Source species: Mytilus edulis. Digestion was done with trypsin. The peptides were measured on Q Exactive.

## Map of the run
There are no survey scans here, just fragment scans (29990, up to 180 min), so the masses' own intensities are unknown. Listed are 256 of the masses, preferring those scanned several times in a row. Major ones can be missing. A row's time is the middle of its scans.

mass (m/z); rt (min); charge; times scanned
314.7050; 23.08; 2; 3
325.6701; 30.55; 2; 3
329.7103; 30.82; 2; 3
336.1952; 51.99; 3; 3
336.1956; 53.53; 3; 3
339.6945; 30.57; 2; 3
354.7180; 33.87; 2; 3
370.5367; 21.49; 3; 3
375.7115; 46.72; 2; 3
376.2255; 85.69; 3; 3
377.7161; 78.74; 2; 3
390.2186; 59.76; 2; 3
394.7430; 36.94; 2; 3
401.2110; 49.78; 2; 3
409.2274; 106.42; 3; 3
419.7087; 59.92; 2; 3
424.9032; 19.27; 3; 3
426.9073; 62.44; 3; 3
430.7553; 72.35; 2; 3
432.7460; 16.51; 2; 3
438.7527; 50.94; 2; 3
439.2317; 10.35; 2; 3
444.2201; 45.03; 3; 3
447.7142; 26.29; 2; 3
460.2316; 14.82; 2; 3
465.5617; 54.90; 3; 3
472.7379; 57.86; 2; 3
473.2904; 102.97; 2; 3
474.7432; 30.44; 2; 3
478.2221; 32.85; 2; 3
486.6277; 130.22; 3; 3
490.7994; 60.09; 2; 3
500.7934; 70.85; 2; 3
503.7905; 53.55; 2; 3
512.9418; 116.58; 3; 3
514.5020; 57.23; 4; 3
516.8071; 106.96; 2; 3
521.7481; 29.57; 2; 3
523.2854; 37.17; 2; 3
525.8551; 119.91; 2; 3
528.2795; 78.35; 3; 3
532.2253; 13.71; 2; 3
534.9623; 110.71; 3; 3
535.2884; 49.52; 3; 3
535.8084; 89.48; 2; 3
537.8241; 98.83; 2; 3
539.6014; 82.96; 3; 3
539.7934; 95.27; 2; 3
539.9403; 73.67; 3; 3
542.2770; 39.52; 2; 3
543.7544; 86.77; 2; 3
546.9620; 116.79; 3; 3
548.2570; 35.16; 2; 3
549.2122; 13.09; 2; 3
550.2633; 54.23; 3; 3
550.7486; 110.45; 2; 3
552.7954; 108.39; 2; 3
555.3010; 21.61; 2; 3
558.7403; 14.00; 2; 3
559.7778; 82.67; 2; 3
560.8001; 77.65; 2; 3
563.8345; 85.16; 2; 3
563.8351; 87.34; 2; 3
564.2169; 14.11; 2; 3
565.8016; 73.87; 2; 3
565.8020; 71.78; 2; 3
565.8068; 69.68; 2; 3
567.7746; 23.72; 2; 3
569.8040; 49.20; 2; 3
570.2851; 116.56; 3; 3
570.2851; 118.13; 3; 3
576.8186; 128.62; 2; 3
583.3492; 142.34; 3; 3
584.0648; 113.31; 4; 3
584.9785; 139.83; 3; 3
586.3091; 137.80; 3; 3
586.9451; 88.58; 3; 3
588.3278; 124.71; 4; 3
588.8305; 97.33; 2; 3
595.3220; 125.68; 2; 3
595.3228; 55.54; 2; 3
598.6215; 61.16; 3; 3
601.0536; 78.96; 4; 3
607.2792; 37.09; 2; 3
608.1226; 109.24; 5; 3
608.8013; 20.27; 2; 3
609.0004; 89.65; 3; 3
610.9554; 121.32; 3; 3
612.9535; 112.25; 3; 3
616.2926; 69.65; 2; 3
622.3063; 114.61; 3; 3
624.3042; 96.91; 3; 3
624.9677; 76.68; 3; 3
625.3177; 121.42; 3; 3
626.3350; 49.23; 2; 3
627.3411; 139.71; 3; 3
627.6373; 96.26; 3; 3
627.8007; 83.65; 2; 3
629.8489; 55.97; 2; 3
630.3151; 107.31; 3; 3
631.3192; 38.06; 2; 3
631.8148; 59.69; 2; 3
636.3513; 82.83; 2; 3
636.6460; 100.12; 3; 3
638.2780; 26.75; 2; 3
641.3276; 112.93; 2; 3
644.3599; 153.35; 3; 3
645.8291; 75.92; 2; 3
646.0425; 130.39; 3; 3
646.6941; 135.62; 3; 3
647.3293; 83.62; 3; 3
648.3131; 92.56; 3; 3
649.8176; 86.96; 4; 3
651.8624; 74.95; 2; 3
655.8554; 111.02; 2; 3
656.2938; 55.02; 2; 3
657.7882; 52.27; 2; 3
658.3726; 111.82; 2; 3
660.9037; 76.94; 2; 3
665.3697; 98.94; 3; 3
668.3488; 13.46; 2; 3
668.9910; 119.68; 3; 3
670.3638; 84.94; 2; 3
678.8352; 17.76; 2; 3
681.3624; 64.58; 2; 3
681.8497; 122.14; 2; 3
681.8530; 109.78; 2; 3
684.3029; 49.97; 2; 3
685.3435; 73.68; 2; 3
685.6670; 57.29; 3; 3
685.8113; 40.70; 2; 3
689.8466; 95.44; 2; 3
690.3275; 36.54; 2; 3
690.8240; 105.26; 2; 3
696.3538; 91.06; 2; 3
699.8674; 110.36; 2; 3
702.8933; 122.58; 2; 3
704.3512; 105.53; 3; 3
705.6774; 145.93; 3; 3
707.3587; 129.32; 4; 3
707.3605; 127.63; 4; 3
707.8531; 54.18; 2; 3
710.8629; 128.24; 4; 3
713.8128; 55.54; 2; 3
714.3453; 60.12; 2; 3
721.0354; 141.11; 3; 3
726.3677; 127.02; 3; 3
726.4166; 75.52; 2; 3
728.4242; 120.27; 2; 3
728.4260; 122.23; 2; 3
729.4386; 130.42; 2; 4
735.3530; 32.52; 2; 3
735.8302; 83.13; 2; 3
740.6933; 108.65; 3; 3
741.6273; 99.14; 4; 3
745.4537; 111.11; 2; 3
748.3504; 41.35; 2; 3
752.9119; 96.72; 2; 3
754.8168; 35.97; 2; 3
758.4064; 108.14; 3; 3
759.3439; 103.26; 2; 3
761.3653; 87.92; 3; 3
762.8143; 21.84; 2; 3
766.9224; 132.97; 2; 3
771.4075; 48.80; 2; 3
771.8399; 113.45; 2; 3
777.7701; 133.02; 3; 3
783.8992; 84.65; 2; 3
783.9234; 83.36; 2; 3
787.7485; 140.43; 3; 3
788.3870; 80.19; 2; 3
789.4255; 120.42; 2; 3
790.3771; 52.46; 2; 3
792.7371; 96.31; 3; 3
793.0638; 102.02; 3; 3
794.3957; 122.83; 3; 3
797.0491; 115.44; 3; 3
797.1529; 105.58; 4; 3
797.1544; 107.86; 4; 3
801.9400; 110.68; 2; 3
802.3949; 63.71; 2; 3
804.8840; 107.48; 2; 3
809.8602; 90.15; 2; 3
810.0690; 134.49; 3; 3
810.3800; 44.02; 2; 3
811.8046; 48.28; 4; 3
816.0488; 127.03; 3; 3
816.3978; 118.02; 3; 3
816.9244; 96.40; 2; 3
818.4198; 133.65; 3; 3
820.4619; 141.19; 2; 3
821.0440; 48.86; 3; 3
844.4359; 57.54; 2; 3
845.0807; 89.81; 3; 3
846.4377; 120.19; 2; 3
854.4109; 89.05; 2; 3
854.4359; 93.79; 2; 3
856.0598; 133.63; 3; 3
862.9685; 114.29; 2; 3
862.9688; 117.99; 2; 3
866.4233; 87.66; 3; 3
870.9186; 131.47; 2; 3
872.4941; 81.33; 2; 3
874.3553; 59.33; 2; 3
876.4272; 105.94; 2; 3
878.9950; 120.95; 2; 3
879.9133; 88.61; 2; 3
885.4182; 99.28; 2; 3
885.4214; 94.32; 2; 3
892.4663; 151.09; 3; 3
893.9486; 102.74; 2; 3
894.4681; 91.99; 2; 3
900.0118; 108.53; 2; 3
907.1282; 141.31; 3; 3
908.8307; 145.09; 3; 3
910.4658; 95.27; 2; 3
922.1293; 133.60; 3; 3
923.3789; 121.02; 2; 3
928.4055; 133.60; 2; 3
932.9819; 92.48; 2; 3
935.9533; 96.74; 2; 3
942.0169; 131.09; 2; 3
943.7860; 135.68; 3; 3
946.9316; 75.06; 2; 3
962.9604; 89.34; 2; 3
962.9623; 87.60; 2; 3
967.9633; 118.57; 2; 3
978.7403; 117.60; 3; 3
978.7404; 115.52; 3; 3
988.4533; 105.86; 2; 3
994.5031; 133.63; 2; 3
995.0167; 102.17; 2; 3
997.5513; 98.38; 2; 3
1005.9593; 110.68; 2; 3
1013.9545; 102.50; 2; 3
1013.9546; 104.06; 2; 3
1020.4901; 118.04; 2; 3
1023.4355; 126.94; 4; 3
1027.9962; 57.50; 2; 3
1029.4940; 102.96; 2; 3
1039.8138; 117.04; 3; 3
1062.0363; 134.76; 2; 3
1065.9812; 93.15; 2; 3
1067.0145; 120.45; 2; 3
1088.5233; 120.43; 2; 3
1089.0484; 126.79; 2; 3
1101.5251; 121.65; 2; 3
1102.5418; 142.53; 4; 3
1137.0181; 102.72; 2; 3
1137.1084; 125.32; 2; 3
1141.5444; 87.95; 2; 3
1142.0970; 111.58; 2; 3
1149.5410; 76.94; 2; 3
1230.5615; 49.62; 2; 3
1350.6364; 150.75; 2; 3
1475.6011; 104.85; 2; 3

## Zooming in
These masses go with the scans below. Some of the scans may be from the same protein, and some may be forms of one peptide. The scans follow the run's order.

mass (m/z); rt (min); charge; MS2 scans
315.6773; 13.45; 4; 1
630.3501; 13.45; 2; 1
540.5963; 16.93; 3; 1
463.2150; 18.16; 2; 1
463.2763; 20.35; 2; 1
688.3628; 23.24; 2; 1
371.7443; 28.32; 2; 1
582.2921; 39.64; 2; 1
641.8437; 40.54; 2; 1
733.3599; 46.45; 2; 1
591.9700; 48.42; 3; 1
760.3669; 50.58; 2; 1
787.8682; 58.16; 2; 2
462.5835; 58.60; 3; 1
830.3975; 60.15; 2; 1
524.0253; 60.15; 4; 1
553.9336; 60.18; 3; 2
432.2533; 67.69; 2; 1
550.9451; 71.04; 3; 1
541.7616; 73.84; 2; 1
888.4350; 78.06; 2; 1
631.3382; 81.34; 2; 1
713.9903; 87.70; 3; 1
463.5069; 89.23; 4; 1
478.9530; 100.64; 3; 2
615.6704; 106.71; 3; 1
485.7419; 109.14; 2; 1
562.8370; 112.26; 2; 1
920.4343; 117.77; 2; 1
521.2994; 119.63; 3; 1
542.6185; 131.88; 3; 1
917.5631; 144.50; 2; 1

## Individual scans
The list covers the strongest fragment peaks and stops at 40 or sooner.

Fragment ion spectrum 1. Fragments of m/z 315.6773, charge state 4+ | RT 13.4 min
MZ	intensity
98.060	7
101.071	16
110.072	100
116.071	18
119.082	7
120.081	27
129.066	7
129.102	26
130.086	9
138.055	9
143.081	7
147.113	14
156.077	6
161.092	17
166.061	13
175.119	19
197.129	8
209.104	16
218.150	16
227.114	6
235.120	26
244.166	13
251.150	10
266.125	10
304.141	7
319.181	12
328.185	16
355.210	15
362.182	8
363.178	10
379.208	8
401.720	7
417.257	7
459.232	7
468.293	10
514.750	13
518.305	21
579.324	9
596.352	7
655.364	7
Peptide candidates:
* TSPHQIQLHAK, 99%
Source protein: VPS13A_C (MEDL_29096, A0A8S3SEC1)
Peaks accounted for:
m/z 147.113: y1
m/z 218.150: y2
m/z 355.210: y3
m/z 468.293: y4
m/z 596.352: y5
m/z 129.102: y1-H2O
m/z 130.086: y1-NH3
m/z 579.324: y5-NH3
m/z 161.092: a2
m/z 363.178: int. PHQ
m/z 379.208: int. HQI
m/z 101.071: Imm-Q
m/z 110.072: Imm-H

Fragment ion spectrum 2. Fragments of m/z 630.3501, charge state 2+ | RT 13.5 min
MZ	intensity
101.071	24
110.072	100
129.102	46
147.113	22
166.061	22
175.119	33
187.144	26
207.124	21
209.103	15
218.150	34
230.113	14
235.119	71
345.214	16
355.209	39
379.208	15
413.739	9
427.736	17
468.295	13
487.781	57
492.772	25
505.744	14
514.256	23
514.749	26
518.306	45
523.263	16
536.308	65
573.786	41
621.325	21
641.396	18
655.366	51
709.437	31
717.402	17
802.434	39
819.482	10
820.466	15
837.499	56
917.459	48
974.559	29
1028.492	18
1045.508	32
Same neutral mass as scan 1, at another charge and at about the same time. Recurring here: scan 1's y1, y2, y3 and y4.
Peptide candidates:
* TSPHQIQLHAK, 90%
Source protein: VPS13A_C (MEDL_29096, A0A8S3SEC1)
Peaks accounted for:
m/z 147.113: y1
m/z 218.150: y2
m/z 355.209: y3
m/z 468.295: y4
m/z 709.437: y6
m/z 837.499: y7
m/z 974.559: y8
m/z 487.781: y8²⁺
m/z 536.308: y9²⁺
m/z 129.102: y1-H2O
m/z 820.466: y7-NH3
m/z 379.208: int. HQI
m/z 717.402: int. PHQIQL
m/z 101.071: Imm-Q
m/z 110.072: Imm-H
Another precursor seems to contribute: LTQDFHTNKR (2+, m/z 630.33): y1 175.119, y4 518.306, y5 655.366, y6 802.434, y7 917.459

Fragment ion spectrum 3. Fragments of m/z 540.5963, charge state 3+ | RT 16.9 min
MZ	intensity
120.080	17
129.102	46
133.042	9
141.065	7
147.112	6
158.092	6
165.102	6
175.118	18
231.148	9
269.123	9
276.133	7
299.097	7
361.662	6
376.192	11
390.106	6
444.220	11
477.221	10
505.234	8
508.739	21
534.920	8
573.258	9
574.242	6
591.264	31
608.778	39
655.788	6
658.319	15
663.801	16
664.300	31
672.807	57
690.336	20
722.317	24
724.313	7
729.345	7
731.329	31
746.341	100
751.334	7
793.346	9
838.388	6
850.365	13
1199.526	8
Peptide candidates:
* KFQAEERPEENSR, 99%
Source protein: RRAS2 (MEDL_10240, A0A8S3QG56)
Peaks accounted for:
m/z 175.118: y1
m/z 376.192: y3
m/z 505.234: y4
m/z 731.329: y6
m/z 444.220: y7²⁺
m/z 508.739: y8²⁺
m/z 573.258: y9²⁺
m/z 608.778: y10²⁺
m/z 672.807: y11²⁺
m/z 746.341: y12²⁺
m/z 158.092: y1-NH3
m/z 1199.526: y10-NH3
m/z 663.801: y11-H2O²⁺
m/z 664.300: y11-NH3²⁺
m/z 534.920: parent-NH3³⁺
m/z 276.133: int. FQ
m/z 120.080: Imm-F

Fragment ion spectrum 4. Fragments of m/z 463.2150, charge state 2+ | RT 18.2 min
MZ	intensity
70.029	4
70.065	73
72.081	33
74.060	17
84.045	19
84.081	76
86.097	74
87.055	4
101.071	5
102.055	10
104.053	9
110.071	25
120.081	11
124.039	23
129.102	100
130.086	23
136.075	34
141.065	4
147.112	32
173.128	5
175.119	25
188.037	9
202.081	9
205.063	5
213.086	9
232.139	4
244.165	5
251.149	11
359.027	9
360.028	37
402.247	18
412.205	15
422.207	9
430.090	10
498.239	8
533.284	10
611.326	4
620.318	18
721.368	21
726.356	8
Peptide candidates:
* GM[Oxidation]TSMGAVR, 99%
Source protein: Transgelin (MEDL_50287, A0A8S3UAI8)
Peaks accounted for:
m/z 175.119: y1
m/z 402.247: y4
m/z 533.284: y5
m/z 620.318: y6
m/z 721.368: y7
m/z 205.063: b2
m/z 141.065: b2-CH4SO
m/z 72.081: Imm-V
m/z 74.060: Imm-T
m/z 104.053: Imm-M

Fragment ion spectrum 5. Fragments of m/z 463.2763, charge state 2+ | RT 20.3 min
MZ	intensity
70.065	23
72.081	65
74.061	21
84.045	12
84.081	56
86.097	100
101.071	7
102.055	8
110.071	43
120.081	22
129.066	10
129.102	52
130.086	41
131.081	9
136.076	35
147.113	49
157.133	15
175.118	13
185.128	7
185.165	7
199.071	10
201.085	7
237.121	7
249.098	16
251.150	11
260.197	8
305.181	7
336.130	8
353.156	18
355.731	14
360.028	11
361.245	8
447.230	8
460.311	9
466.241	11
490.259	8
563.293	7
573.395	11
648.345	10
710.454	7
Peptide candidates:
* TNHLVTIK, 99%
Source protein: ATP1B (MEDL_42908, A0A8S3TET5)
Peaks accounted for:
m/z 147.113: y1
m/z 260.197: y2
m/z 361.245: y3
m/z 460.311: y4
m/z 573.395: y5
m/z 710.454: y6
m/z 355.731: y6²⁺
m/z 353.156: b3
m/z 466.241: b4
m/z 129.102: y1-H2O
m/z 130.086: y1-NH3
m/z 199.071: b2-NH3
m/z 336.130: b3-NH3
m/z 648.345: b6-H2O
m/z 74.061: a1
m/z 251.150: int. HL
m/z 72.081: Imm-V
m/z 84.081: Imm-K-NH3
m/z 86.097: Imm-L/I
m/z 110.071: Imm-H

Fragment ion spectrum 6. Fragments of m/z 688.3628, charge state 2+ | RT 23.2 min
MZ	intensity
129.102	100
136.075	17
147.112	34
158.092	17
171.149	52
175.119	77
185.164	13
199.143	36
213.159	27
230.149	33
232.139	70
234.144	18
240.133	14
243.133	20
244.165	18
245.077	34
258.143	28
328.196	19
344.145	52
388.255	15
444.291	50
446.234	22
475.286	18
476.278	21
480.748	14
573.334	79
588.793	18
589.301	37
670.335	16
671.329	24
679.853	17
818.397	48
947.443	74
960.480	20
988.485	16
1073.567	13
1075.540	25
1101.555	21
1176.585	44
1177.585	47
Peptide candidates:
* VVTKEEGQELSR at M+1, 85%
Source protein: RRAS2 (MEDL_10240, A0A8S3QG56)
Peaks accounted for:
m/z 175.119: y1
m/z 818.397: y7
m/z 947.443: y8
m/z 1075.540: y9
m/z 1176.585: y10
m/z 588.793: y10²⁺
m/z 199.143: b2
m/z 158.092: y1-NH3
m/z 171.149: a2
m/z 1177.585: y10+i

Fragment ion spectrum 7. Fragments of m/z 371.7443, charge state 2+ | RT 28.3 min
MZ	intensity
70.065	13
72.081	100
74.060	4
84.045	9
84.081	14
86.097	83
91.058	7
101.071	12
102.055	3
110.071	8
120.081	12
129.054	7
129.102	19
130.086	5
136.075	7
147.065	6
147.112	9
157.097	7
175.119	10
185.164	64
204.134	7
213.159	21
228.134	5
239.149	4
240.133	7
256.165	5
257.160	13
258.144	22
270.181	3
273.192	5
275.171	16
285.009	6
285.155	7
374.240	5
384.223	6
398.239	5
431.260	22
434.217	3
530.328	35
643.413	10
Peptide candidates:
* VLVGVQK, 99%
Source protein: V-type proton ATPase subunit a (MEDL_43983, A0A8S3TBN6)
Peaks accounted for:
m/z 147.112: y1
m/z 275.171: y2
m/z 374.240: y3
m/z 431.260: y4
m/z 530.328: y5
m/z 643.413: y6
m/z 213.159: b2
m/z 129.102: y1-H2O
m/z 130.086: y1-NH3
m/z 257.160: y2-H2O
m/z 258.144: y2-NH3
m/z 185.164: a2
m/z 157.097: int. VG
m/z 228.134: int. VQ
m/z 256.165: int. VGV
m/z 270.181: int. LVG
m/z 285.155: int. GVQ
m/z 384.223: int. VGVQ
m/z 72.081: Imm-V
m/z 84.045: Imm-Q-NH3
m/z 84.081: Imm-K-NH3
m/z 86.097: Imm-L/I
m/z 101.071: Imm-Q

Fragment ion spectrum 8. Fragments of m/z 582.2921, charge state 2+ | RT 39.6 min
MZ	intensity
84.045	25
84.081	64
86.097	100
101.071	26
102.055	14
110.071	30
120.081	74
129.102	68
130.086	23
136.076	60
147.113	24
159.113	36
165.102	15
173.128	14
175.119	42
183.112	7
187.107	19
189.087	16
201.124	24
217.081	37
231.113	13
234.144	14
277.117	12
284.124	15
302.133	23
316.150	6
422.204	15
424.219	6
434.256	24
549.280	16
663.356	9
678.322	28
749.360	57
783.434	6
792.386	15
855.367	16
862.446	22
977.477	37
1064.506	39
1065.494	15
Peptide candidates:
* VSDLAEDMKR, 99%
Source protein: Transgelin (MEDL_50287, A0A8S3UAI8)
Peaks accounted for:
m/z 175.119: y1
m/z 434.256: y3
m/z 549.280: y4
m/z 678.322: y5
m/z 749.360: y6
m/z 862.446: y7
m/z 977.477: y8
m/z 1064.506: y9
m/z 187.107: b2
m/z 302.133: b3
m/z 284.124: b3-H2O
m/z 159.113: a2
m/z 316.150: int. SDL
m/z 84.045: Imm-E-H2O
m/z 84.081: Imm-K-NH3
m/z 86.097: Imm-L/I
m/z 102.055: Imm-E

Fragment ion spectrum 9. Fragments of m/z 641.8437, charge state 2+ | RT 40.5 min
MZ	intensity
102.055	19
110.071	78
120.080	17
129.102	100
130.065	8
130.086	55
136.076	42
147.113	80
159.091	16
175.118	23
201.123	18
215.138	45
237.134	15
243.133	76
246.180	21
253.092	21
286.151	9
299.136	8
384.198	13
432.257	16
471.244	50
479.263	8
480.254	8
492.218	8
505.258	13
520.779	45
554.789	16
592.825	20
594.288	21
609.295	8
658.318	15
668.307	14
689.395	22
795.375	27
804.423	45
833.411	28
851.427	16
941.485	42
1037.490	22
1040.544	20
Peptide candidates:
* LEVHDKEWVK, 99%
Source protein: AFG3 (MEDL_41288, A0A8S3TA38)
Peaks accounted for:
m/z 147.113: y1
m/z 246.180: y2
m/z 432.257: y3
m/z 689.395: y5
m/z 804.423: y6
m/z 941.485: y7
m/z 471.244: y7²⁺
m/z 1040.544: y8
m/z 520.779: y8²⁺
m/z 243.133: b2
m/z 479.263: b4
m/z 594.288: b5
m/z 851.427: b7
m/z 1037.490: b8
m/z 129.102: y1-H2O
m/z 130.086: y1-NH3
m/z 833.411: b7-H2O
m/z 215.138: a2
m/z 237.134: int. VH
m/z 253.092: int. HD
m/z 480.254: int. VHDK
m/z 102.055: Imm-E
m/z 110.071: Imm-H
m/z 159.091: Imm-W

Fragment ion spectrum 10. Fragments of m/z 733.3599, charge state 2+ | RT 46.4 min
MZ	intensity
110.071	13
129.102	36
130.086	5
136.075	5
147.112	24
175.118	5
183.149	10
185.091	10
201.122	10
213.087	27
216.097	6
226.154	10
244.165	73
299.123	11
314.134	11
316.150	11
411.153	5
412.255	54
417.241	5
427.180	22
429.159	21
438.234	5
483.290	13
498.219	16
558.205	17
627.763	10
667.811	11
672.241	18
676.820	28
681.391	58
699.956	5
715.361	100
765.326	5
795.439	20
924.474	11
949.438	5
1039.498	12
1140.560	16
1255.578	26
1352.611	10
Peptide candidates:
* IPDTDENPTAPAPK, 99%
Source protein: V-type proton ATPase subunit a (MEDL_43983, A0A8S3TBN6)
Peaks accounted for:
m/z 147.112: y1
m/z 244.165: y2
m/z 412.255: y4
m/z 483.290: y5
m/z 681.391: y7
m/z 795.439: y8
m/z 924.474: y9
m/z 1039.498: y10
m/z 1140.560: y11
m/z 1255.578: y12
m/z 1352.611: y13
m/z 676.820: y13²⁺
m/z 129.102: y1-H2O
m/z 130.086: y1-NH3
m/z 226.154: y2-H2O
m/z 667.811: y13-H2O²⁺
m/z 183.149: a2
m/z 185.091: int. PD-CO
m/z 213.087: int. PD
m/z 314.134: int. PDT
m/z 429.159: int. PDTD
m/z 438.234: int. PTAPA
m/z 558.205: int. PDTDE
m/z 672.241: int. PDTDEN

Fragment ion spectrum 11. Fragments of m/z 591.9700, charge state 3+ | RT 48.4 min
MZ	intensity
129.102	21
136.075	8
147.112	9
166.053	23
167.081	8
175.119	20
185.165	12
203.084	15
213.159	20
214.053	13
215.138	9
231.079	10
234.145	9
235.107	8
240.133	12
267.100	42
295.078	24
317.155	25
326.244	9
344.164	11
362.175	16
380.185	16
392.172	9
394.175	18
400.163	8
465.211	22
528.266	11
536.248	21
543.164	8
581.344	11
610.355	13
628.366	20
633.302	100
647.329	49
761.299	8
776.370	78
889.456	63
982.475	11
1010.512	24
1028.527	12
Peptide candidates:
* KVIEGTPSESLPAAC[Carbamidomethyl]SK, 90%
Source protein: Transgelin (MEDL_50287, A0A8S3UAI8)
Peaks accounted for:
m/z 147.112: y1
m/z 234.145: y2
m/z 394.175: y3
m/z 465.211: y4
m/z 536.248: y5
m/z 633.302: y6
m/z 317.155: y6²⁺
m/z 628.366: b6
m/z 1028.527: b10
m/z 129.102: y1-H2O
m/z 610.355: b6-H2O
m/z 1010.512: b10-H2O
m/z 240.133: int. PAA
m/z 400.163: int. PAAC[Carbamidomethyl]

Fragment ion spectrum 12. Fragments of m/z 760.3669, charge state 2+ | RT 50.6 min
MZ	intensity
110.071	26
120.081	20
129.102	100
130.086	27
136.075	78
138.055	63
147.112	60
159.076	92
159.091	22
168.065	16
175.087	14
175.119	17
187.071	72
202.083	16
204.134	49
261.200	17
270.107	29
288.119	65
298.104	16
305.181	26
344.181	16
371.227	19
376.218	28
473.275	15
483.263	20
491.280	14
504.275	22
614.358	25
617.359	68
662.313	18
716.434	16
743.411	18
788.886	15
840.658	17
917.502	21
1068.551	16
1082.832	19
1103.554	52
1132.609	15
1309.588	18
Peptide candidates:
* TGEEGESNVLQATGK, 99%
Source protein: RANBP3 (MEDL_64873, A0A8S3V9U4)
Peaks accounted for:
m/z 147.112: y1
m/z 204.134: y2
m/z 305.181: y3
m/z 376.218: y4
m/z 504.275: y5
m/z 617.359: y6
m/z 716.434: y7
m/z 917.502: y9
m/z 159.076: b2
m/z 288.119: b3
m/z 129.102: y1-H2O
m/z 130.086: y1-NH3
m/z 270.107: b3-H2O
m/z 187.071: int. GE
m/z 202.083: int. SN

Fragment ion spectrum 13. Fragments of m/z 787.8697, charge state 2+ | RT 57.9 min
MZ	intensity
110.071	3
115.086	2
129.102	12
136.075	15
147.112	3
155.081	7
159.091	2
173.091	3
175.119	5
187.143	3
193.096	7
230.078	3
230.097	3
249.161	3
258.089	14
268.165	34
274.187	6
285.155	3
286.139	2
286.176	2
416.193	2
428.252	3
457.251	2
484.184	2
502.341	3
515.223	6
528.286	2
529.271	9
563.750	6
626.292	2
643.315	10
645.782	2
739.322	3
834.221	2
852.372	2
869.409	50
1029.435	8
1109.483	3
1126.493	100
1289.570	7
Peptide candidates:
* ATLYPC[Carbamidomethyl]PENPQER, 99%
Source protein: V-type proton ATPase subunit a (MEDL_43983, A0A8S3TBN6)
Peaks accounted for:
m/z 175.119: y1
m/z 529.271: y4
m/z 643.315: y5
m/z 869.409: y7
m/z 1029.435: y8
m/z 515.223: y8²⁺
m/z 1126.493: y9
m/z 563.750: y9²⁺
m/z 173.091: b2
m/z 286.176: b3
m/z 626.292: y5-NH3
m/z 155.081: b2-H2O
m/z 268.165: b3-H2O
m/z 528.286: b5-H2O
m/z 230.097: int. PC[Carbamidomethyl]-CO
m/z 258.089: int. PC[Carbamidomethyl]
m/z 484.184: int. PC[Carbamidomethyl]PE
m/z 136.075: Imm-Y

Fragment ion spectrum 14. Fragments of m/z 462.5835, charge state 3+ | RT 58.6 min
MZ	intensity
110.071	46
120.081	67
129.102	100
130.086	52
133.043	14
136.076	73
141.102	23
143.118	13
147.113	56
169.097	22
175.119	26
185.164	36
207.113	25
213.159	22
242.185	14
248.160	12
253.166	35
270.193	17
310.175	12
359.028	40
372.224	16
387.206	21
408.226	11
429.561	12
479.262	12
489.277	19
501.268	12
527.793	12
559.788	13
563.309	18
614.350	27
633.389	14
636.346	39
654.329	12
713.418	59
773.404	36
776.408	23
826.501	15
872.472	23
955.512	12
Peptide candidates:
* VPAVM[Oxidation]VHFNTVR, 99%
Source protein: ATP1B (MEDL_42908, A0A8S3TET5)
Peaks accounted for:
m/z 175.119: y1
m/z 489.277: y4
m/z 636.346: y5
m/z 773.404: y6
m/z 387.206: y6²⁺
m/z 872.472: y7
m/z 559.788: y9²⁺
m/z 429.561: y11³⁺
m/z 955.512: y8-CH4SO
m/z 527.793: y9-CH4SO²⁺
m/z 110.071: Imm-H
m/z 120.081: Imm-F

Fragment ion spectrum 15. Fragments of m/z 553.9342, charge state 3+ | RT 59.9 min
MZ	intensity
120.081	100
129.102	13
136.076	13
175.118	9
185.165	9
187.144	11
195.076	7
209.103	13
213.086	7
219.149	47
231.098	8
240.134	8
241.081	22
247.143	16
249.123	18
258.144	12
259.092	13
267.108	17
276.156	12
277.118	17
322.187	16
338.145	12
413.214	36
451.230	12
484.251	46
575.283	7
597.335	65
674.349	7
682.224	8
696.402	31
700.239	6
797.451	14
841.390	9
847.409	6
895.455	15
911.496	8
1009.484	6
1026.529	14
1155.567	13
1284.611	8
Peptide candidates:
* VFEEEDNTVIAHEK, 99%
Source protein: Small ribosomal subunit protein mS40 (MEDL_67571, A0A8S3VE35)
Peaks accounted for:
m/z 276.156: y2
m/z 413.214: y3
m/z 484.251: y4
m/z 597.335: y5
m/z 696.402: y6
m/z 797.451: y7
m/z 911.496: y8
m/z 1026.529: y9
m/z 1155.567: y10
m/z 1284.611: y11
m/z 247.143: b2
m/z 129.102: y1-H2O
m/z 258.144: y2-H2O
m/z 1009.484: y9-NH3
m/z 219.149: a2
m/z 209.103: int. AH
m/z 231.098: int. EE-CO
m/z 241.081: int. EE-H2O
m/z 249.123: int. FE-CO
m/z 259.092: int. EE
m/z 267.108: int. HE
m/z 277.118: int. FE
m/z 322.187: int. IAH
m/z 338.145: int. AHE
m/z 451.230: int. IAHE
m/z 120.081: Imm-F

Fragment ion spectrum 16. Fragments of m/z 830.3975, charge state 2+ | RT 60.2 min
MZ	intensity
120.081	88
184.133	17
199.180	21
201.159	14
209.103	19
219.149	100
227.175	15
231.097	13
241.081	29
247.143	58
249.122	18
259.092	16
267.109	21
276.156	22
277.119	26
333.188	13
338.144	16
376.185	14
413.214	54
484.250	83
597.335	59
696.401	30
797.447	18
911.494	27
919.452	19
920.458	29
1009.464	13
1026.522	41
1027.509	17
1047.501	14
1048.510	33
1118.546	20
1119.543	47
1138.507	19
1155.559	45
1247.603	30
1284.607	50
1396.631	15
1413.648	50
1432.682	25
The same neutral mass as scan 15, in a different charge state and at about the same time. Shared peaks include that scan's y4, y5, y6, y7, y8, y9, y10 and y11.
Peptide candidates:
* VFEEEDNTVIAHEK, 99%
Source protein: Small ribosomal subunit protein mS40 (MEDL_67571, A0A8S3VE35)
Peaks accounted for:
m/z 276.156: y2
m/z 413.214: y3
m/z 484.250: y4
m/z 597.335: y5
m/z 696.401: y6
m/z 797.447: y7
m/z 911.494: y8
m/z 1026.522: y9
m/z 1155.559: y10
m/z 1284.607: y11
m/z 1413.648: y12
m/z 247.143: b2
m/z 376.185: b3
m/z 1396.631: y12-NH3
m/z 219.149: a2
m/z 209.103: int. AH
m/z 231.097: int. EE-CO
m/z 241.081: int. EE-H2O
m/z 249.122: int. FE-CO
m/z 259.092: int. EE
m/z 267.109: int. HE
m/z 277.119: int. FE
m/z 338.144: int. AHE
m/z 120.081: Imm-F

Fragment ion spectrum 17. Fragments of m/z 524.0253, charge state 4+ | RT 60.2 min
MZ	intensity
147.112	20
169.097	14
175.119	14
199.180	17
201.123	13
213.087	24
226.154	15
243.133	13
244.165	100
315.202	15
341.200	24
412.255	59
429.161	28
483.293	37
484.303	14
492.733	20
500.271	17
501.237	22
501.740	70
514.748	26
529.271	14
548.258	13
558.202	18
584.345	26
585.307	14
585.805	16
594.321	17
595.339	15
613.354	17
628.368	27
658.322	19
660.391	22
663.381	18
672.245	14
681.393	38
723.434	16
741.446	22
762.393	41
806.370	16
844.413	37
Against scan 10, the neutral mass is about 627.37 Da heavier. Recurring here: that scan's y1, y2, y4, y5 and y7.
Peptide candidates:
* KEELKIPDTDENPTAPAPK, 99%
Source protein: V-type proton ATPase subunit a (MEDL_43983, A0A8S3TBN6)
Peaks accounted for:
m/z 147.112: y1
m/z 244.165: y2
m/z 315.202: y3
m/z 412.255: y4
m/z 483.293: y5
m/z 584.345: y6
m/z 681.393: y7
m/z 341.200: y7²⁺
m/z 500.271: b4
m/z 628.368: b5
m/z 741.446: b6
m/z 585.307: b10²⁺
m/z 226.154: y2-H2O
m/z 663.381: y7-H2O
m/z 723.434: b6-H2O
m/z 169.097: int. AP
m/z 213.087: int. PD
m/z 243.133: int. EL
m/z 429.161: int. PDTD
m/z 558.202: int. PDTDE
m/z 672.245: int. PDTDEN
m/z 585.805: b10²⁺+i

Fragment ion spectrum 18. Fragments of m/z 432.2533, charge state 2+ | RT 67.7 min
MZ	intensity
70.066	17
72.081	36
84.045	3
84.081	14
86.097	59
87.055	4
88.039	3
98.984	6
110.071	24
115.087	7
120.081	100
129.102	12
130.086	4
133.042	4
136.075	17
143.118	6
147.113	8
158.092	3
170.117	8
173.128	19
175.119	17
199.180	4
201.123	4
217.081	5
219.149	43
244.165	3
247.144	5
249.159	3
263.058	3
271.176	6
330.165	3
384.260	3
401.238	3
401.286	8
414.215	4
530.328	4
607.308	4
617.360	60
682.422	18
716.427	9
Peptide candidates:
* FVSEILR, 99%
Source protein: V-type proton ATPase subunit a (MEDL_43983, A0A8S3TBN6)
Peaks accounted for:
m/z 175.119: y1
m/z 401.286: y3
m/z 530.328: y4
m/z 617.360: y5
m/z 716.427: y6
m/z 247.144: b2
m/z 158.092: y1-NH3
m/z 271.176: y2-NH3
m/z 384.260: y3-NH3
m/z 219.149: a2
m/z 217.081: int. SE
m/z 330.165: int. SEI
m/z 72.081: Imm-V
m/z 84.045: Imm-E-H2O
m/z 86.097: Imm-L/I
m/z 120.081: Imm-F

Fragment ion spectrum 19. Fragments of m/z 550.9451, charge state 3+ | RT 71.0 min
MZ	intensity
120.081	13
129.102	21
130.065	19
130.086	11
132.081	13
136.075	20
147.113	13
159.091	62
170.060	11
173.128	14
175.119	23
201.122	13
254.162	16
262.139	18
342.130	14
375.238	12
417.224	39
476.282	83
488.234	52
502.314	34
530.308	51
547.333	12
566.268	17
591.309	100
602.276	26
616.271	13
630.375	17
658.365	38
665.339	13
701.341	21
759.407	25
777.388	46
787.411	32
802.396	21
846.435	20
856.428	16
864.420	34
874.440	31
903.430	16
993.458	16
Peptide candidates:
* RPYIQESWDTSIR, 99%
Source protein: Small ribosomal subunit protein mS40 (MEDL_67571, A0A8S3VE35)
Peaks accounted for:
m/z 175.119: y1
m/z 375.238: y3
m/z 476.282: y4
m/z 591.309: y5
m/z 777.388: y6
m/z 864.420: y7
m/z 993.458: y8
m/z 254.162: b2
m/z 417.224: b3
m/z 530.308: b4
m/z 658.365: b5
m/z 787.411: b6
m/z 874.440: b7
m/z 488.234: y8-H2O²⁺
m/z 856.428: b7-H2O
m/z 502.314: a4
m/z 630.375: a5
m/z 173.128: int. SI-CO
m/z 201.122: int. SI
m/z 136.075: Imm-Y
m/z 159.091: Imm-W

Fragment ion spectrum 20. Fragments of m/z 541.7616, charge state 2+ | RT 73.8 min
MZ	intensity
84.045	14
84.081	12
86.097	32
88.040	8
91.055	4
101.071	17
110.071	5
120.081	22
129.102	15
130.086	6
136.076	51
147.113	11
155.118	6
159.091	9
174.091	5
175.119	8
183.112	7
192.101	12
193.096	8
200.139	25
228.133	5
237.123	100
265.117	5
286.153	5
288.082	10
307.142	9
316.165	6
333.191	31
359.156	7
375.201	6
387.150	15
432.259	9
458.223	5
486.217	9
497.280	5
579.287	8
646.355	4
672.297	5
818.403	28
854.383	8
Peptide candidates:
* TYGDDVVWK, 99%
Source protein: Small ribosomal subunit protein mS40 (MEDL_67571, A0A8S3VE35)
Peaks accounted for:
m/z 147.113: y1
m/z 333.191: y2
m/z 432.259: y3
m/z 646.355: y5
m/z 818.403: y7
m/z 265.117: b2
m/z 129.102: y1-H2O
m/z 130.086: y1-NH3
m/z 316.165: y2-NH3
m/z 237.123: a2
m/z 286.153: int. VW
m/z 288.082: int. GDD
m/z 387.150: int. GDDV
m/z 84.081: Imm-K-NH3
m/z 88.040: Imm-D
m/z 136.076: Imm-Y
m/z 159.091: Imm-W

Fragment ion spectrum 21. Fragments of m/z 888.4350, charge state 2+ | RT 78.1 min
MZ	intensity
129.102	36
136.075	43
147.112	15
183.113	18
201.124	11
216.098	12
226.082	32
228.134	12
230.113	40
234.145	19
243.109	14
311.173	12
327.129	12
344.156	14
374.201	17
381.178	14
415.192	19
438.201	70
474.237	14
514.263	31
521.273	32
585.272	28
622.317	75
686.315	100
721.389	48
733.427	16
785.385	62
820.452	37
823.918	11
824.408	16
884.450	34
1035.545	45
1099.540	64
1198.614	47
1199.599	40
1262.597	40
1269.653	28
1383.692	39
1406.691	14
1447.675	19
Peptide candidates:
* VTQNAYSQVVTFGM[Oxidation]SK, 99%
Source protein: AFG3 (MEDL_41288, A0A8S3TA38)
Peaks accounted for:
m/z 147.112: y1
m/z 234.145: y2
m/z 381.178: y3
m/z 438.201: y4
m/z 585.272: y5
m/z 686.315: y6
m/z 785.385: y7
m/z 884.450: y8
m/z 1099.540: y10
m/z 1262.597: y11
m/z 1447.675: y13
m/z 201.124: b2
m/z 514.263: b5
m/z 129.102: y1-H2O
m/z 374.201: y4-CH4SO
m/z 521.273: y5-CH4SO
m/z 622.317: y6-CH4SO
m/z 721.389: y7-CH4SO
m/z 820.452: y8-CH4SO
m/z 1035.545: y10-CH4SO
m/z 1198.614: y11-CH4SO
m/z 1383.692: y13-CH4SO
m/z 183.113: b2-H2O
m/z 311.173: b3-H2O
m/z 216.098: int. SQ
m/z 228.134: int. QV
m/z 230.113: int. TQ
m/z 243.109: int. QN
m/z 344.156: int. TQN
m/z 415.192: int. TQNA
m/z 136.075: Imm-Y

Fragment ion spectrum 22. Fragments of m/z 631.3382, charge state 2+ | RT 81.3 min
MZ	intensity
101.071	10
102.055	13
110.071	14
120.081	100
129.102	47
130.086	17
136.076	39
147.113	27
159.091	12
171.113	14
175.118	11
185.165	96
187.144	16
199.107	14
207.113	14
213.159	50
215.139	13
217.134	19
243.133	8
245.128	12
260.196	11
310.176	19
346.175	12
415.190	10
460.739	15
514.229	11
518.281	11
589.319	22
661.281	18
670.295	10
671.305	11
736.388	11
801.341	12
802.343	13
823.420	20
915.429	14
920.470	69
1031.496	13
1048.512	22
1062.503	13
Peptide candidates:
* VIEPSFAEEIK, 99%
Source protein: ATP1B (MEDL_42908, A0A8S3TET5)
Peaks accounted for:
m/z 147.113: y1
m/z 260.196: y2
m/z 518.281: y4
m/z 589.319: y5
m/z 736.388: y6
m/z 823.420: y7
m/z 920.470: y8
m/z 460.739: y8²⁺
m/z 213.159: b2
m/z 129.102: y1-H2O
m/z 130.086: y1-NH3
m/z 1031.496: y9-H2O
m/z 185.165: a2
m/z 215.139: int. IE-CO
m/z 243.133: int. IE
m/z 661.281: int. PSFAEE
m/z 102.055: Imm-E
m/z 120.081: Imm-F

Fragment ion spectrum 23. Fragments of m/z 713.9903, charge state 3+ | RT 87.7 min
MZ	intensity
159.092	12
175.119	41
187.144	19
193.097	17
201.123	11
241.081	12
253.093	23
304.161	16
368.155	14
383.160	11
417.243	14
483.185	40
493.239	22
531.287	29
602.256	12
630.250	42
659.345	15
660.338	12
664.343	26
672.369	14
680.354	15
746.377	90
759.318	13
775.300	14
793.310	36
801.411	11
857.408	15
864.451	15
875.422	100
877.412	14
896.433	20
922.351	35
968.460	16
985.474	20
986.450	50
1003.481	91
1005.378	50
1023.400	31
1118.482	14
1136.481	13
Peptide candidates:
* AKSM[Oxidation]QPSNFEEEVANSAER, 30%
* YEDPPYRTMAAYLYDDR at M+1, 20%
Fragments explained for the first candidate:
m/z 175.119: y1
m/z 304.161: y2
m/z 746.377: y7
m/z 875.422: y8
m/z 857.408: y8-H2O
m/z 986.450: y9-H2O
m/z 1118.482: b10-H2O

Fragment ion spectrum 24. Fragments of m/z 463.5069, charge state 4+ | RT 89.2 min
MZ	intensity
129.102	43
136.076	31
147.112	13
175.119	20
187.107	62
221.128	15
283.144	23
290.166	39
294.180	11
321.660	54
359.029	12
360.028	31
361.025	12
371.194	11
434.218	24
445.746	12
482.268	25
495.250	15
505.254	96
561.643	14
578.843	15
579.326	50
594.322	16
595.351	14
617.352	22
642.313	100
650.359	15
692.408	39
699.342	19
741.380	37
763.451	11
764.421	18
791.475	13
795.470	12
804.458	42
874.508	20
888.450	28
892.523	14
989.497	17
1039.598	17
Peptide candidates:
* APIRPDIVTFVHAQMR, 99%
Source protein: RP-L4e (MEDL_41054, A0A8S3T394)
Peaks accounted for:
m/z 175.119: y1
m/z 434.218: y3
m/z 505.254: y4
m/z 642.313: y5
m/z 321.660: y5²⁺
m/z 741.380: y6
m/z 371.194: y6²⁺
m/z 888.450: y7
m/z 989.497: y8
m/z 495.250: y8²⁺
m/z 561.643: y14³⁺
m/z 445.746: y15⁴⁺
m/z 650.359: b6
m/z 763.451: b7
m/z 764.421: b14-H2O²⁺
m/z 482.268: int. IRPD
m/z 579.326: int. PIRPD
m/z 692.408: int. PIRPDI

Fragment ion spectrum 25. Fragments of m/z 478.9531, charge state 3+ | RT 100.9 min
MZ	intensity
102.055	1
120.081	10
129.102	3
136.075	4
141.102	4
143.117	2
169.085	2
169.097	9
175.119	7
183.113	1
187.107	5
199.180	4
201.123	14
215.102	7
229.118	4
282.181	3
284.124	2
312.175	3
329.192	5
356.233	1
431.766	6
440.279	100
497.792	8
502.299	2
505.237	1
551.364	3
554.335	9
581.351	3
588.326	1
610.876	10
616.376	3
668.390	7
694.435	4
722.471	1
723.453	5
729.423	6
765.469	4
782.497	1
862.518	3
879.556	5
Peptide candidates:
* VDILDPALLRPGR, 99%
Source protein: AFG3 (MEDL_41288, A0A8S3TA38)
Peaks accounted for:
m/z 175.119: y1
m/z 329.192: y3
m/z 356.233: y6²⁺
m/z 782.497: y7
m/z 879.556: y8
m/z 440.279: y8²⁺
m/z 497.792: y9²⁺
m/z 554.335: y10²⁺
m/z 610.876: y11²⁺
m/z 668.390: y12²⁺
m/z 215.102: b2
m/z 581.351: y5-NH3
m/z 694.435: y6-NH3
m/z 765.469: y7-NH3
m/z 862.518: y8-NH3
m/z 431.766: y8-NH3²⁺
m/z 187.107: a2
m/z 141.102: int. PA-CO
m/z 169.097: int. PA
m/z 201.123: int. DI-CO
m/z 229.118: int. DI
m/z 282.181: int. PAL
m/z 284.124: int. DPA
m/z 551.364: int. PALLR

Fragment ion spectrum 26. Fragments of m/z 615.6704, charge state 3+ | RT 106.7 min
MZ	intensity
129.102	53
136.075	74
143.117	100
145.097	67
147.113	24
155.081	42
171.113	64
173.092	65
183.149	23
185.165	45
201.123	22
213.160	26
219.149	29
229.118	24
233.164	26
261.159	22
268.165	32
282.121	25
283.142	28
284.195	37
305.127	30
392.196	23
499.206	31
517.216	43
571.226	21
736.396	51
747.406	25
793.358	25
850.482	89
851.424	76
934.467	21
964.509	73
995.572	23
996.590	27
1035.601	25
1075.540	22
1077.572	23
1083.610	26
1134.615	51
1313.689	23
Peptide candidates:
* TAIFVYDGKPFFIQAK, 90%
Source protein: CUB domain-containing protein (MEDL_35329, A0A8S3SPM3)
Peaks accounted for:
m/z 147.113: y1
m/z 850.482: y7
m/z 1035.601: y9
m/z 1313.689: y11
m/z 173.092: b2
m/z 129.102: y1-H2O
m/z 201.123: y2-NH3
m/z 736.396: y6-NH3
m/z 155.081: b2-H2O
m/z 268.165: b3-H2O
m/z 1075.540: b10-NH3
m/z 145.097: a2
m/z 392.196: int. PFF
m/z 136.075: Imm-Y

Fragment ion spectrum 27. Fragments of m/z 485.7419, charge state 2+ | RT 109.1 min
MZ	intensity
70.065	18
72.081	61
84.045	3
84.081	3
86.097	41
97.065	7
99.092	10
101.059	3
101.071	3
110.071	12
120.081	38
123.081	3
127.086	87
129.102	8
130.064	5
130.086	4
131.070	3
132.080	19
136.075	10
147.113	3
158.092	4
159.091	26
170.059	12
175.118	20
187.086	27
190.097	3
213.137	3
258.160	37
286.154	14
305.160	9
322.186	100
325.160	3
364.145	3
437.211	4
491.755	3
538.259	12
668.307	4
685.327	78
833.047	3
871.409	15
Peptide candidates:
* VWFTDFR, 99%
Source protein: SLC5A6 (MEDL_12487, A0A8S3QQ25)
Peaks accounted for:
m/z 175.118: y1
m/z 322.186: y2
m/z 437.211: y3
m/z 538.259: y4
m/z 685.327: y5
m/z 871.409: y6
m/z 286.154: b2
m/z 158.092: y1-NH3
m/z 305.160: y2-NH3
m/z 668.307: y5-NH3
m/z 258.160: a2
m/z 72.081: Imm-V
m/z 120.081: Imm-F
m/z 159.091: Imm-W

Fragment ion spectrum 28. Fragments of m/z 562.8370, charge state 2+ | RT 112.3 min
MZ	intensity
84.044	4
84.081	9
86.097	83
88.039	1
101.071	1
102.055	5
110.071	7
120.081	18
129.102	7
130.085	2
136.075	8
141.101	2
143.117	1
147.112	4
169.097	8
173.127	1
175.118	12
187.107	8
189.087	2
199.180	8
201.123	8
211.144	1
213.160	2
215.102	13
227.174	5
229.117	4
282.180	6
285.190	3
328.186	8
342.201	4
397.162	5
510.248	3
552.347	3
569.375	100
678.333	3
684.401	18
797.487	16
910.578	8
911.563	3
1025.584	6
Compared with scan 25, this peptide measures about 310.18 Da lighter. Shared peaks include scan 25's b2 and y1. Moved by the same mass, divided by the ion's charge: scan 25's y8 to 569.375 (y5 here), y8²⁺ to 285.190 (y5²⁺ here).
Peptide candidates:
* VDILDPALLR, 99%
Source protein: AFG3 (MEDL_41288, A0A8S3TA38)
Peaks accounted for:
m/z 175.118: y1
m/z 569.375: y5
m/z 285.190: y5²⁺
m/z 684.401: y6
m/z 797.487: y7
m/z 910.578: y8
m/z 1025.584: y9
m/z 215.102: b2
m/z 328.186: b3
m/z 552.347: y5-NH3
m/z 187.107: a2
m/z 141.101: int. PA-CO
m/z 169.097: int. PA
m/z 199.180: int. IL-CO
m/z 201.123: int. DI-CO
m/z 227.174: int. IL
m/z 229.117: int. DI
m/z 282.180: int. PAL
m/z 342.201: int. DIL
m/z 86.097: Imm-L/I
m/z 88.039: Imm-D

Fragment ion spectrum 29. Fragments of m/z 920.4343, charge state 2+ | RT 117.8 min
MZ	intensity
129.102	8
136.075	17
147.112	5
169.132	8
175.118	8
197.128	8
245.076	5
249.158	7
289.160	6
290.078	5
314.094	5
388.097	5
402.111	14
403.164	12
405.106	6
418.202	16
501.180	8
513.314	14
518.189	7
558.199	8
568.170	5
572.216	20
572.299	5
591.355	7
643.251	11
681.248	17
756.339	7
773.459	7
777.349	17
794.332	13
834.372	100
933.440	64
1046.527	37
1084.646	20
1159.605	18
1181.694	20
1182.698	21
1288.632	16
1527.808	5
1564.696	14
Peptide candidates:
* IYDC[Carbamidomethyl]ELIVGPFDENR, 99%
Source protein: CUB domain-containing protein (MEDL_35329, A0A8S3SPM3)
Peaks accounted for:
m/z 175.118: y1
m/z 289.160: y2
m/z 418.202: y3
m/z 777.349: y6
m/z 834.372: y7
m/z 933.440: y8
m/z 1046.527: y9
m/z 1159.605: y10
m/z 1288.632: y11
m/z 681.248: b5
m/z 794.332: b6
m/z 249.158: a2
m/z 245.076: int. DE
m/z 290.078: int. C[Carbamidomethyl]E
m/z 403.164: int. C[Carbamidomethyl]EL
m/z 405.106: int. DC[Carbamidomethyl]E
m/z 518.189: int. DC[Carbamidomethyl]EL
m/z 568.170: int. YDC[Carbamidomethyl]E
m/z 136.075: Imm-Y

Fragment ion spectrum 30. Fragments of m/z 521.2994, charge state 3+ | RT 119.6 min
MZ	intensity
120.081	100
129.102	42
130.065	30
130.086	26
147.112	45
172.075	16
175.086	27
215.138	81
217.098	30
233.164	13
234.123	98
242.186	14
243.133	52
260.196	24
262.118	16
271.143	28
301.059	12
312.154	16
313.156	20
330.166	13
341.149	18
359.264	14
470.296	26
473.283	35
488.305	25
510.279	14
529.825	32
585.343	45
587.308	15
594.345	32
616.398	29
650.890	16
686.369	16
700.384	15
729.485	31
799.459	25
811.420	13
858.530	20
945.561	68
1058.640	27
Peptide candidates:
* NFLELSELKEVLK, 99%
Source protein: V-type proton ATPase subunit a (MEDL_43983, A0A8S3TBN6)
Peaks accounted for:
m/z 147.112: y1
m/z 260.196: y2
m/z 359.264: y3
m/z 488.305: y4
m/z 616.398: y5
m/z 729.485: y6
m/z 858.530: y7
m/z 945.561: y8
m/z 473.283: y8²⁺
m/z 1058.640: y9
m/z 529.825: y9²⁺
m/z 594.345: y10²⁺
m/z 650.890: y11²⁺
m/z 262.118: b2
m/z 129.102: y1-H2O
m/z 130.086: y1-NH3
m/z 242.186: y2-H2O
m/z 470.296: y4-H2O
m/z 585.343: y10-H2O²⁺
m/z 234.123: a2
m/z 215.138: int. LE-CO
m/z 243.133: int. LE
m/z 312.154: int. ELS-H2O
m/z 330.166: int. ELS
m/z 120.081: Imm-F

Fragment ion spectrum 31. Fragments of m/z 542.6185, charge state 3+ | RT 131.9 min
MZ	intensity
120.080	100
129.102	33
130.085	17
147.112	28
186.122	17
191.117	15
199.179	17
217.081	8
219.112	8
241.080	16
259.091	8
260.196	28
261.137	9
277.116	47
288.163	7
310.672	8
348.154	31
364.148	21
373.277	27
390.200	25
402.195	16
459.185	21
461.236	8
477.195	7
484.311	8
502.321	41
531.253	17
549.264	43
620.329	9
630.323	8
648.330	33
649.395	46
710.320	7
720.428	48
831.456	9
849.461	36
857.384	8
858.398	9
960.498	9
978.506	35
Peptide candidates:
* GKTDFVEEAFELIK, 75%
Peaks accounted for:
m/z 147.112: y1
m/z 260.196: y2
m/z 373.277: y3
m/z 502.321: y4
m/z 649.395: y5
m/z 720.428: y6
m/z 849.461: y7
m/z 978.506: y8
m/z 186.122: b2
m/z 402.195: b4
m/z 549.264: b5
m/z 648.330: b6
m/z 129.102: y1-H2O
m/z 130.085: y1-NH3
m/z 484.311: y4-H2O
m/z 831.456: y7-H2O
m/z 960.498: y8-H2O
m/z 531.253: b5-H2O
m/z 630.323: b6-H2O
m/z 191.117: int. AF-CO
m/z 217.081: int. TD
m/z 219.112: int. AF
m/z 241.080: int. EE-H2O
m/z 259.091: int. EE
m/z 277.116: int. FE
m/z 348.154: int. EAF
m/z 364.148: int. TDF
m/z 390.200: int. FEL
m/z 461.236: int. AFEL
m/z 477.195: int. EEAF
m/z 120.080: Imm-F

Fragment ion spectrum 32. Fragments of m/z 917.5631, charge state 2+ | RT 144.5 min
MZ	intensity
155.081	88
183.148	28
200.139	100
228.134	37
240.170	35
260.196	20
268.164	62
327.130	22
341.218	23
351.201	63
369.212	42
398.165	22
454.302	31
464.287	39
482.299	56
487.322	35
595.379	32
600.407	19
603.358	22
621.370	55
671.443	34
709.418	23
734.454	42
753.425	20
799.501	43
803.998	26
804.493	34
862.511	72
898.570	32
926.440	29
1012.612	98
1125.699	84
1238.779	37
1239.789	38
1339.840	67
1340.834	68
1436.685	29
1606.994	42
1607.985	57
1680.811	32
Peptide candidates:
* NIPGITLINVQALNLLK, 99%
Source protein: RP-L4e (MEDL_41054, A0A8S3T394)
Peaks accounted for:
m/z 260.196: y2
m/z 487.322: y4
m/z 600.407: y5
m/z 671.443: y6
m/z 799.501: y7
m/z 898.570: y8
m/z 1012.612: y9
m/z 1125.699: y10
m/z 1238.779: y11
m/z 1606.994: y15
m/z 803.998: y15²⁺
m/z 228.134: b2
m/z 709.418: b7
m/z 804.493: b8-H2O
m/z 200.139: a2
m/z 155.081: int. PG
m/z 268.164: int. IPG
m/z 341.218: int. LIN
m/z 369.212: int. PGIT
m/z 454.302: int. LNLL
m/z 482.299: int. PGITL
m/z 595.379: int. PGITLI
m/z 1239.789: y11+i
m/z 1607.985: y15+i

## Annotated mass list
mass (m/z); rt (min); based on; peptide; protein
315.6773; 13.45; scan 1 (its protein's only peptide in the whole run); TSPHQIQLHAK; VPS13A_C (A0A8S3SEC1) (rests on one peptide)
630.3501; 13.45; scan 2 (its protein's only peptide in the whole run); TSPHQIQLHAK; VPS13A_C (A0A8S3SEC1) (rests on one peptide)
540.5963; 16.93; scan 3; KFQAEERPEENSR; RRAS2 (A0A8S3QG56)
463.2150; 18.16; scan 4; GM[Oxidation]TSMGAVR; Transgelin (A0A8S3UAI8)
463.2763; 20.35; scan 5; TNHLVTIK; ATP1B (A0A8S3TET5)
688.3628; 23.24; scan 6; VVTKEEGQELSR at M+1; RRAS2 (A0A8S3QG56)
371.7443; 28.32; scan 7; VLVGVQK; V-type proton ATPase subunit a (A0A8S3TBN6)
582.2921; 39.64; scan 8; VSDLAEDMKR; Transgelin (A0A8S3UAI8)
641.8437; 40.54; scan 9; LEVHDKEWVK; AFG3 (A0A8S3TA38)
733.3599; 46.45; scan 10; IPDTDENPTAPAPK; V-type proton ATPase subunit a (A0A8S3TBN6)
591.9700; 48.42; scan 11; KVIEGTPSESLPAAC[Carbamidomethyl]SK; Transgelin (A0A8S3UAI8)
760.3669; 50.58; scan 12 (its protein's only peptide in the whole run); TGEEGESNVLQATGK; RANBP3 (A0A8S3V9U4) (rests on one peptide)
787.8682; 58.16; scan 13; ATLYPC[Carbamidomethyl]PENPQER; V-type proton ATPase subunit a (A0A8S3TBN6)
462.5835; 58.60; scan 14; VPAVM[Oxidation]VHFNTVR; ATP1B (A0A8S3TET5)
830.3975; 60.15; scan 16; VFEEEDNTVIAHEK; Small ribosomal subunit protein mS40 (A0A8S3VE35)
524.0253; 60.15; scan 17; KEELKIPDTDENPTAPAPK; V-type proton ATPase subunit a (A0A8S3TBN6)
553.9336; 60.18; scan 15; VFEEEDNTVIAHEK; Small ribosomal subunit protein mS40 (A0A8S3VE35)
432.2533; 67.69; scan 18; FVSEILR; V-type proton ATPase subunit a (A0A8S3TBN6)
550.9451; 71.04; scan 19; RPYIQESWDTSIR; Small ribosomal subunit protein mS40 (A0A8S3VE35)
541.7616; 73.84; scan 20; TYGDDVVWK; Small ribosomal subunit protein mS40 (A0A8S3VE35)
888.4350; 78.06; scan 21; VTQNAYSQVVTFGM[Oxidation]SK; AFG3 (A0A8S3TA38)
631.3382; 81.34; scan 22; VIEPSFAEEIK; ATP1B (A0A8S3TET5)
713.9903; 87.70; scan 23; AKSM[Oxidation]QPSNFEEEVANSAER (only a guess); -
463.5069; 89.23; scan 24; APIRPDIVTFVHAQMR; RP-L4e (A0A8S3T394)
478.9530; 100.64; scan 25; VDILDPALLRPGR; AFG3 (A0A8S3TA38)
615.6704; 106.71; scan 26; TAIFVYDGKPFFIQAK; CUB domain-containing protein (A0A8S3SPM3)
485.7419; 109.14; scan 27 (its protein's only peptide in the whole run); VWFTDFR; SLC5A6 (A0A8S3QQ25) (rests on one peptide)
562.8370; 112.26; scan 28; VDILDPALLR; AFG3 (A0A8S3TA38)
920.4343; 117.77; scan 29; IYDC[Carbamidomethyl]ELIVGPFDENR; CUB domain-containing protein (A0A8S3SPM3)
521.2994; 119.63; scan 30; NFLELSELKEVLK; V-type proton ATPase subunit a (A0A8S3TBN6)
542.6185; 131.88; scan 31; GKTDFVEEAFELIK (uncertain); -
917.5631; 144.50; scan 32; NIPGITLINVQALNLLK; RP-L4e (A0A8S3T394)

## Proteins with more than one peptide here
- Scans 3 and 6: 2 peptides of RRAS2 (MEDL_10240, A0A8S3QG56). These scans cover residues 135-146 and 176-188 of its 202 residues.
- Scans 4, 8 and 11: 3 peptides of Transgelin (MEDL_50287, A0A8S3UAI8). These scans cover residues 93-109, 337-345 and 392-401 of its 431 residues.
- Scans 5, 14 and 22: 3 peptides of ATP1B (MEDL_42908, A0A8S3TET5). These scans cover residues 93-103 and 281-300 of its 401 residues.
- Scans 7, 10, 13, 17, 18 and 30: 6 peptides of V-type proton ATPase subunit a (MEDL_43983, A0A8S3TBN6). These scans cover residues 52-58, 75-93, 122-134, 243-255 and 283-289 of its 715 residues.
- Scans 9, 21, 25 and 28: 4 peptides of AFG3 (MEDL_41288, A0A8S3TA38). These scans cover residues 1434-1443, 1702-1714 and 1850-1865 of its 1880 residues.
- Scans 15, 16, 19 and 20: 3 peptides of Small ribosomal subunit protein mS40 (MEDL_67571, A0A8S3VE35). These scans cover residues 50-76 and 86-94 of its 189 residues.
- Scans 24 and 32: 2 peptides of RP-L4e (MEDL_41054, A0A8S3T394). These scans cover residues 39-54 and 232-248 of its 394 residues.
- Scans 26 and 29: 2 peptides of CUB domain-containing protein (MEDL_35329, A0A8S3SPM3). These scans cover residues 44-59 and 69-83 of its 312 residues.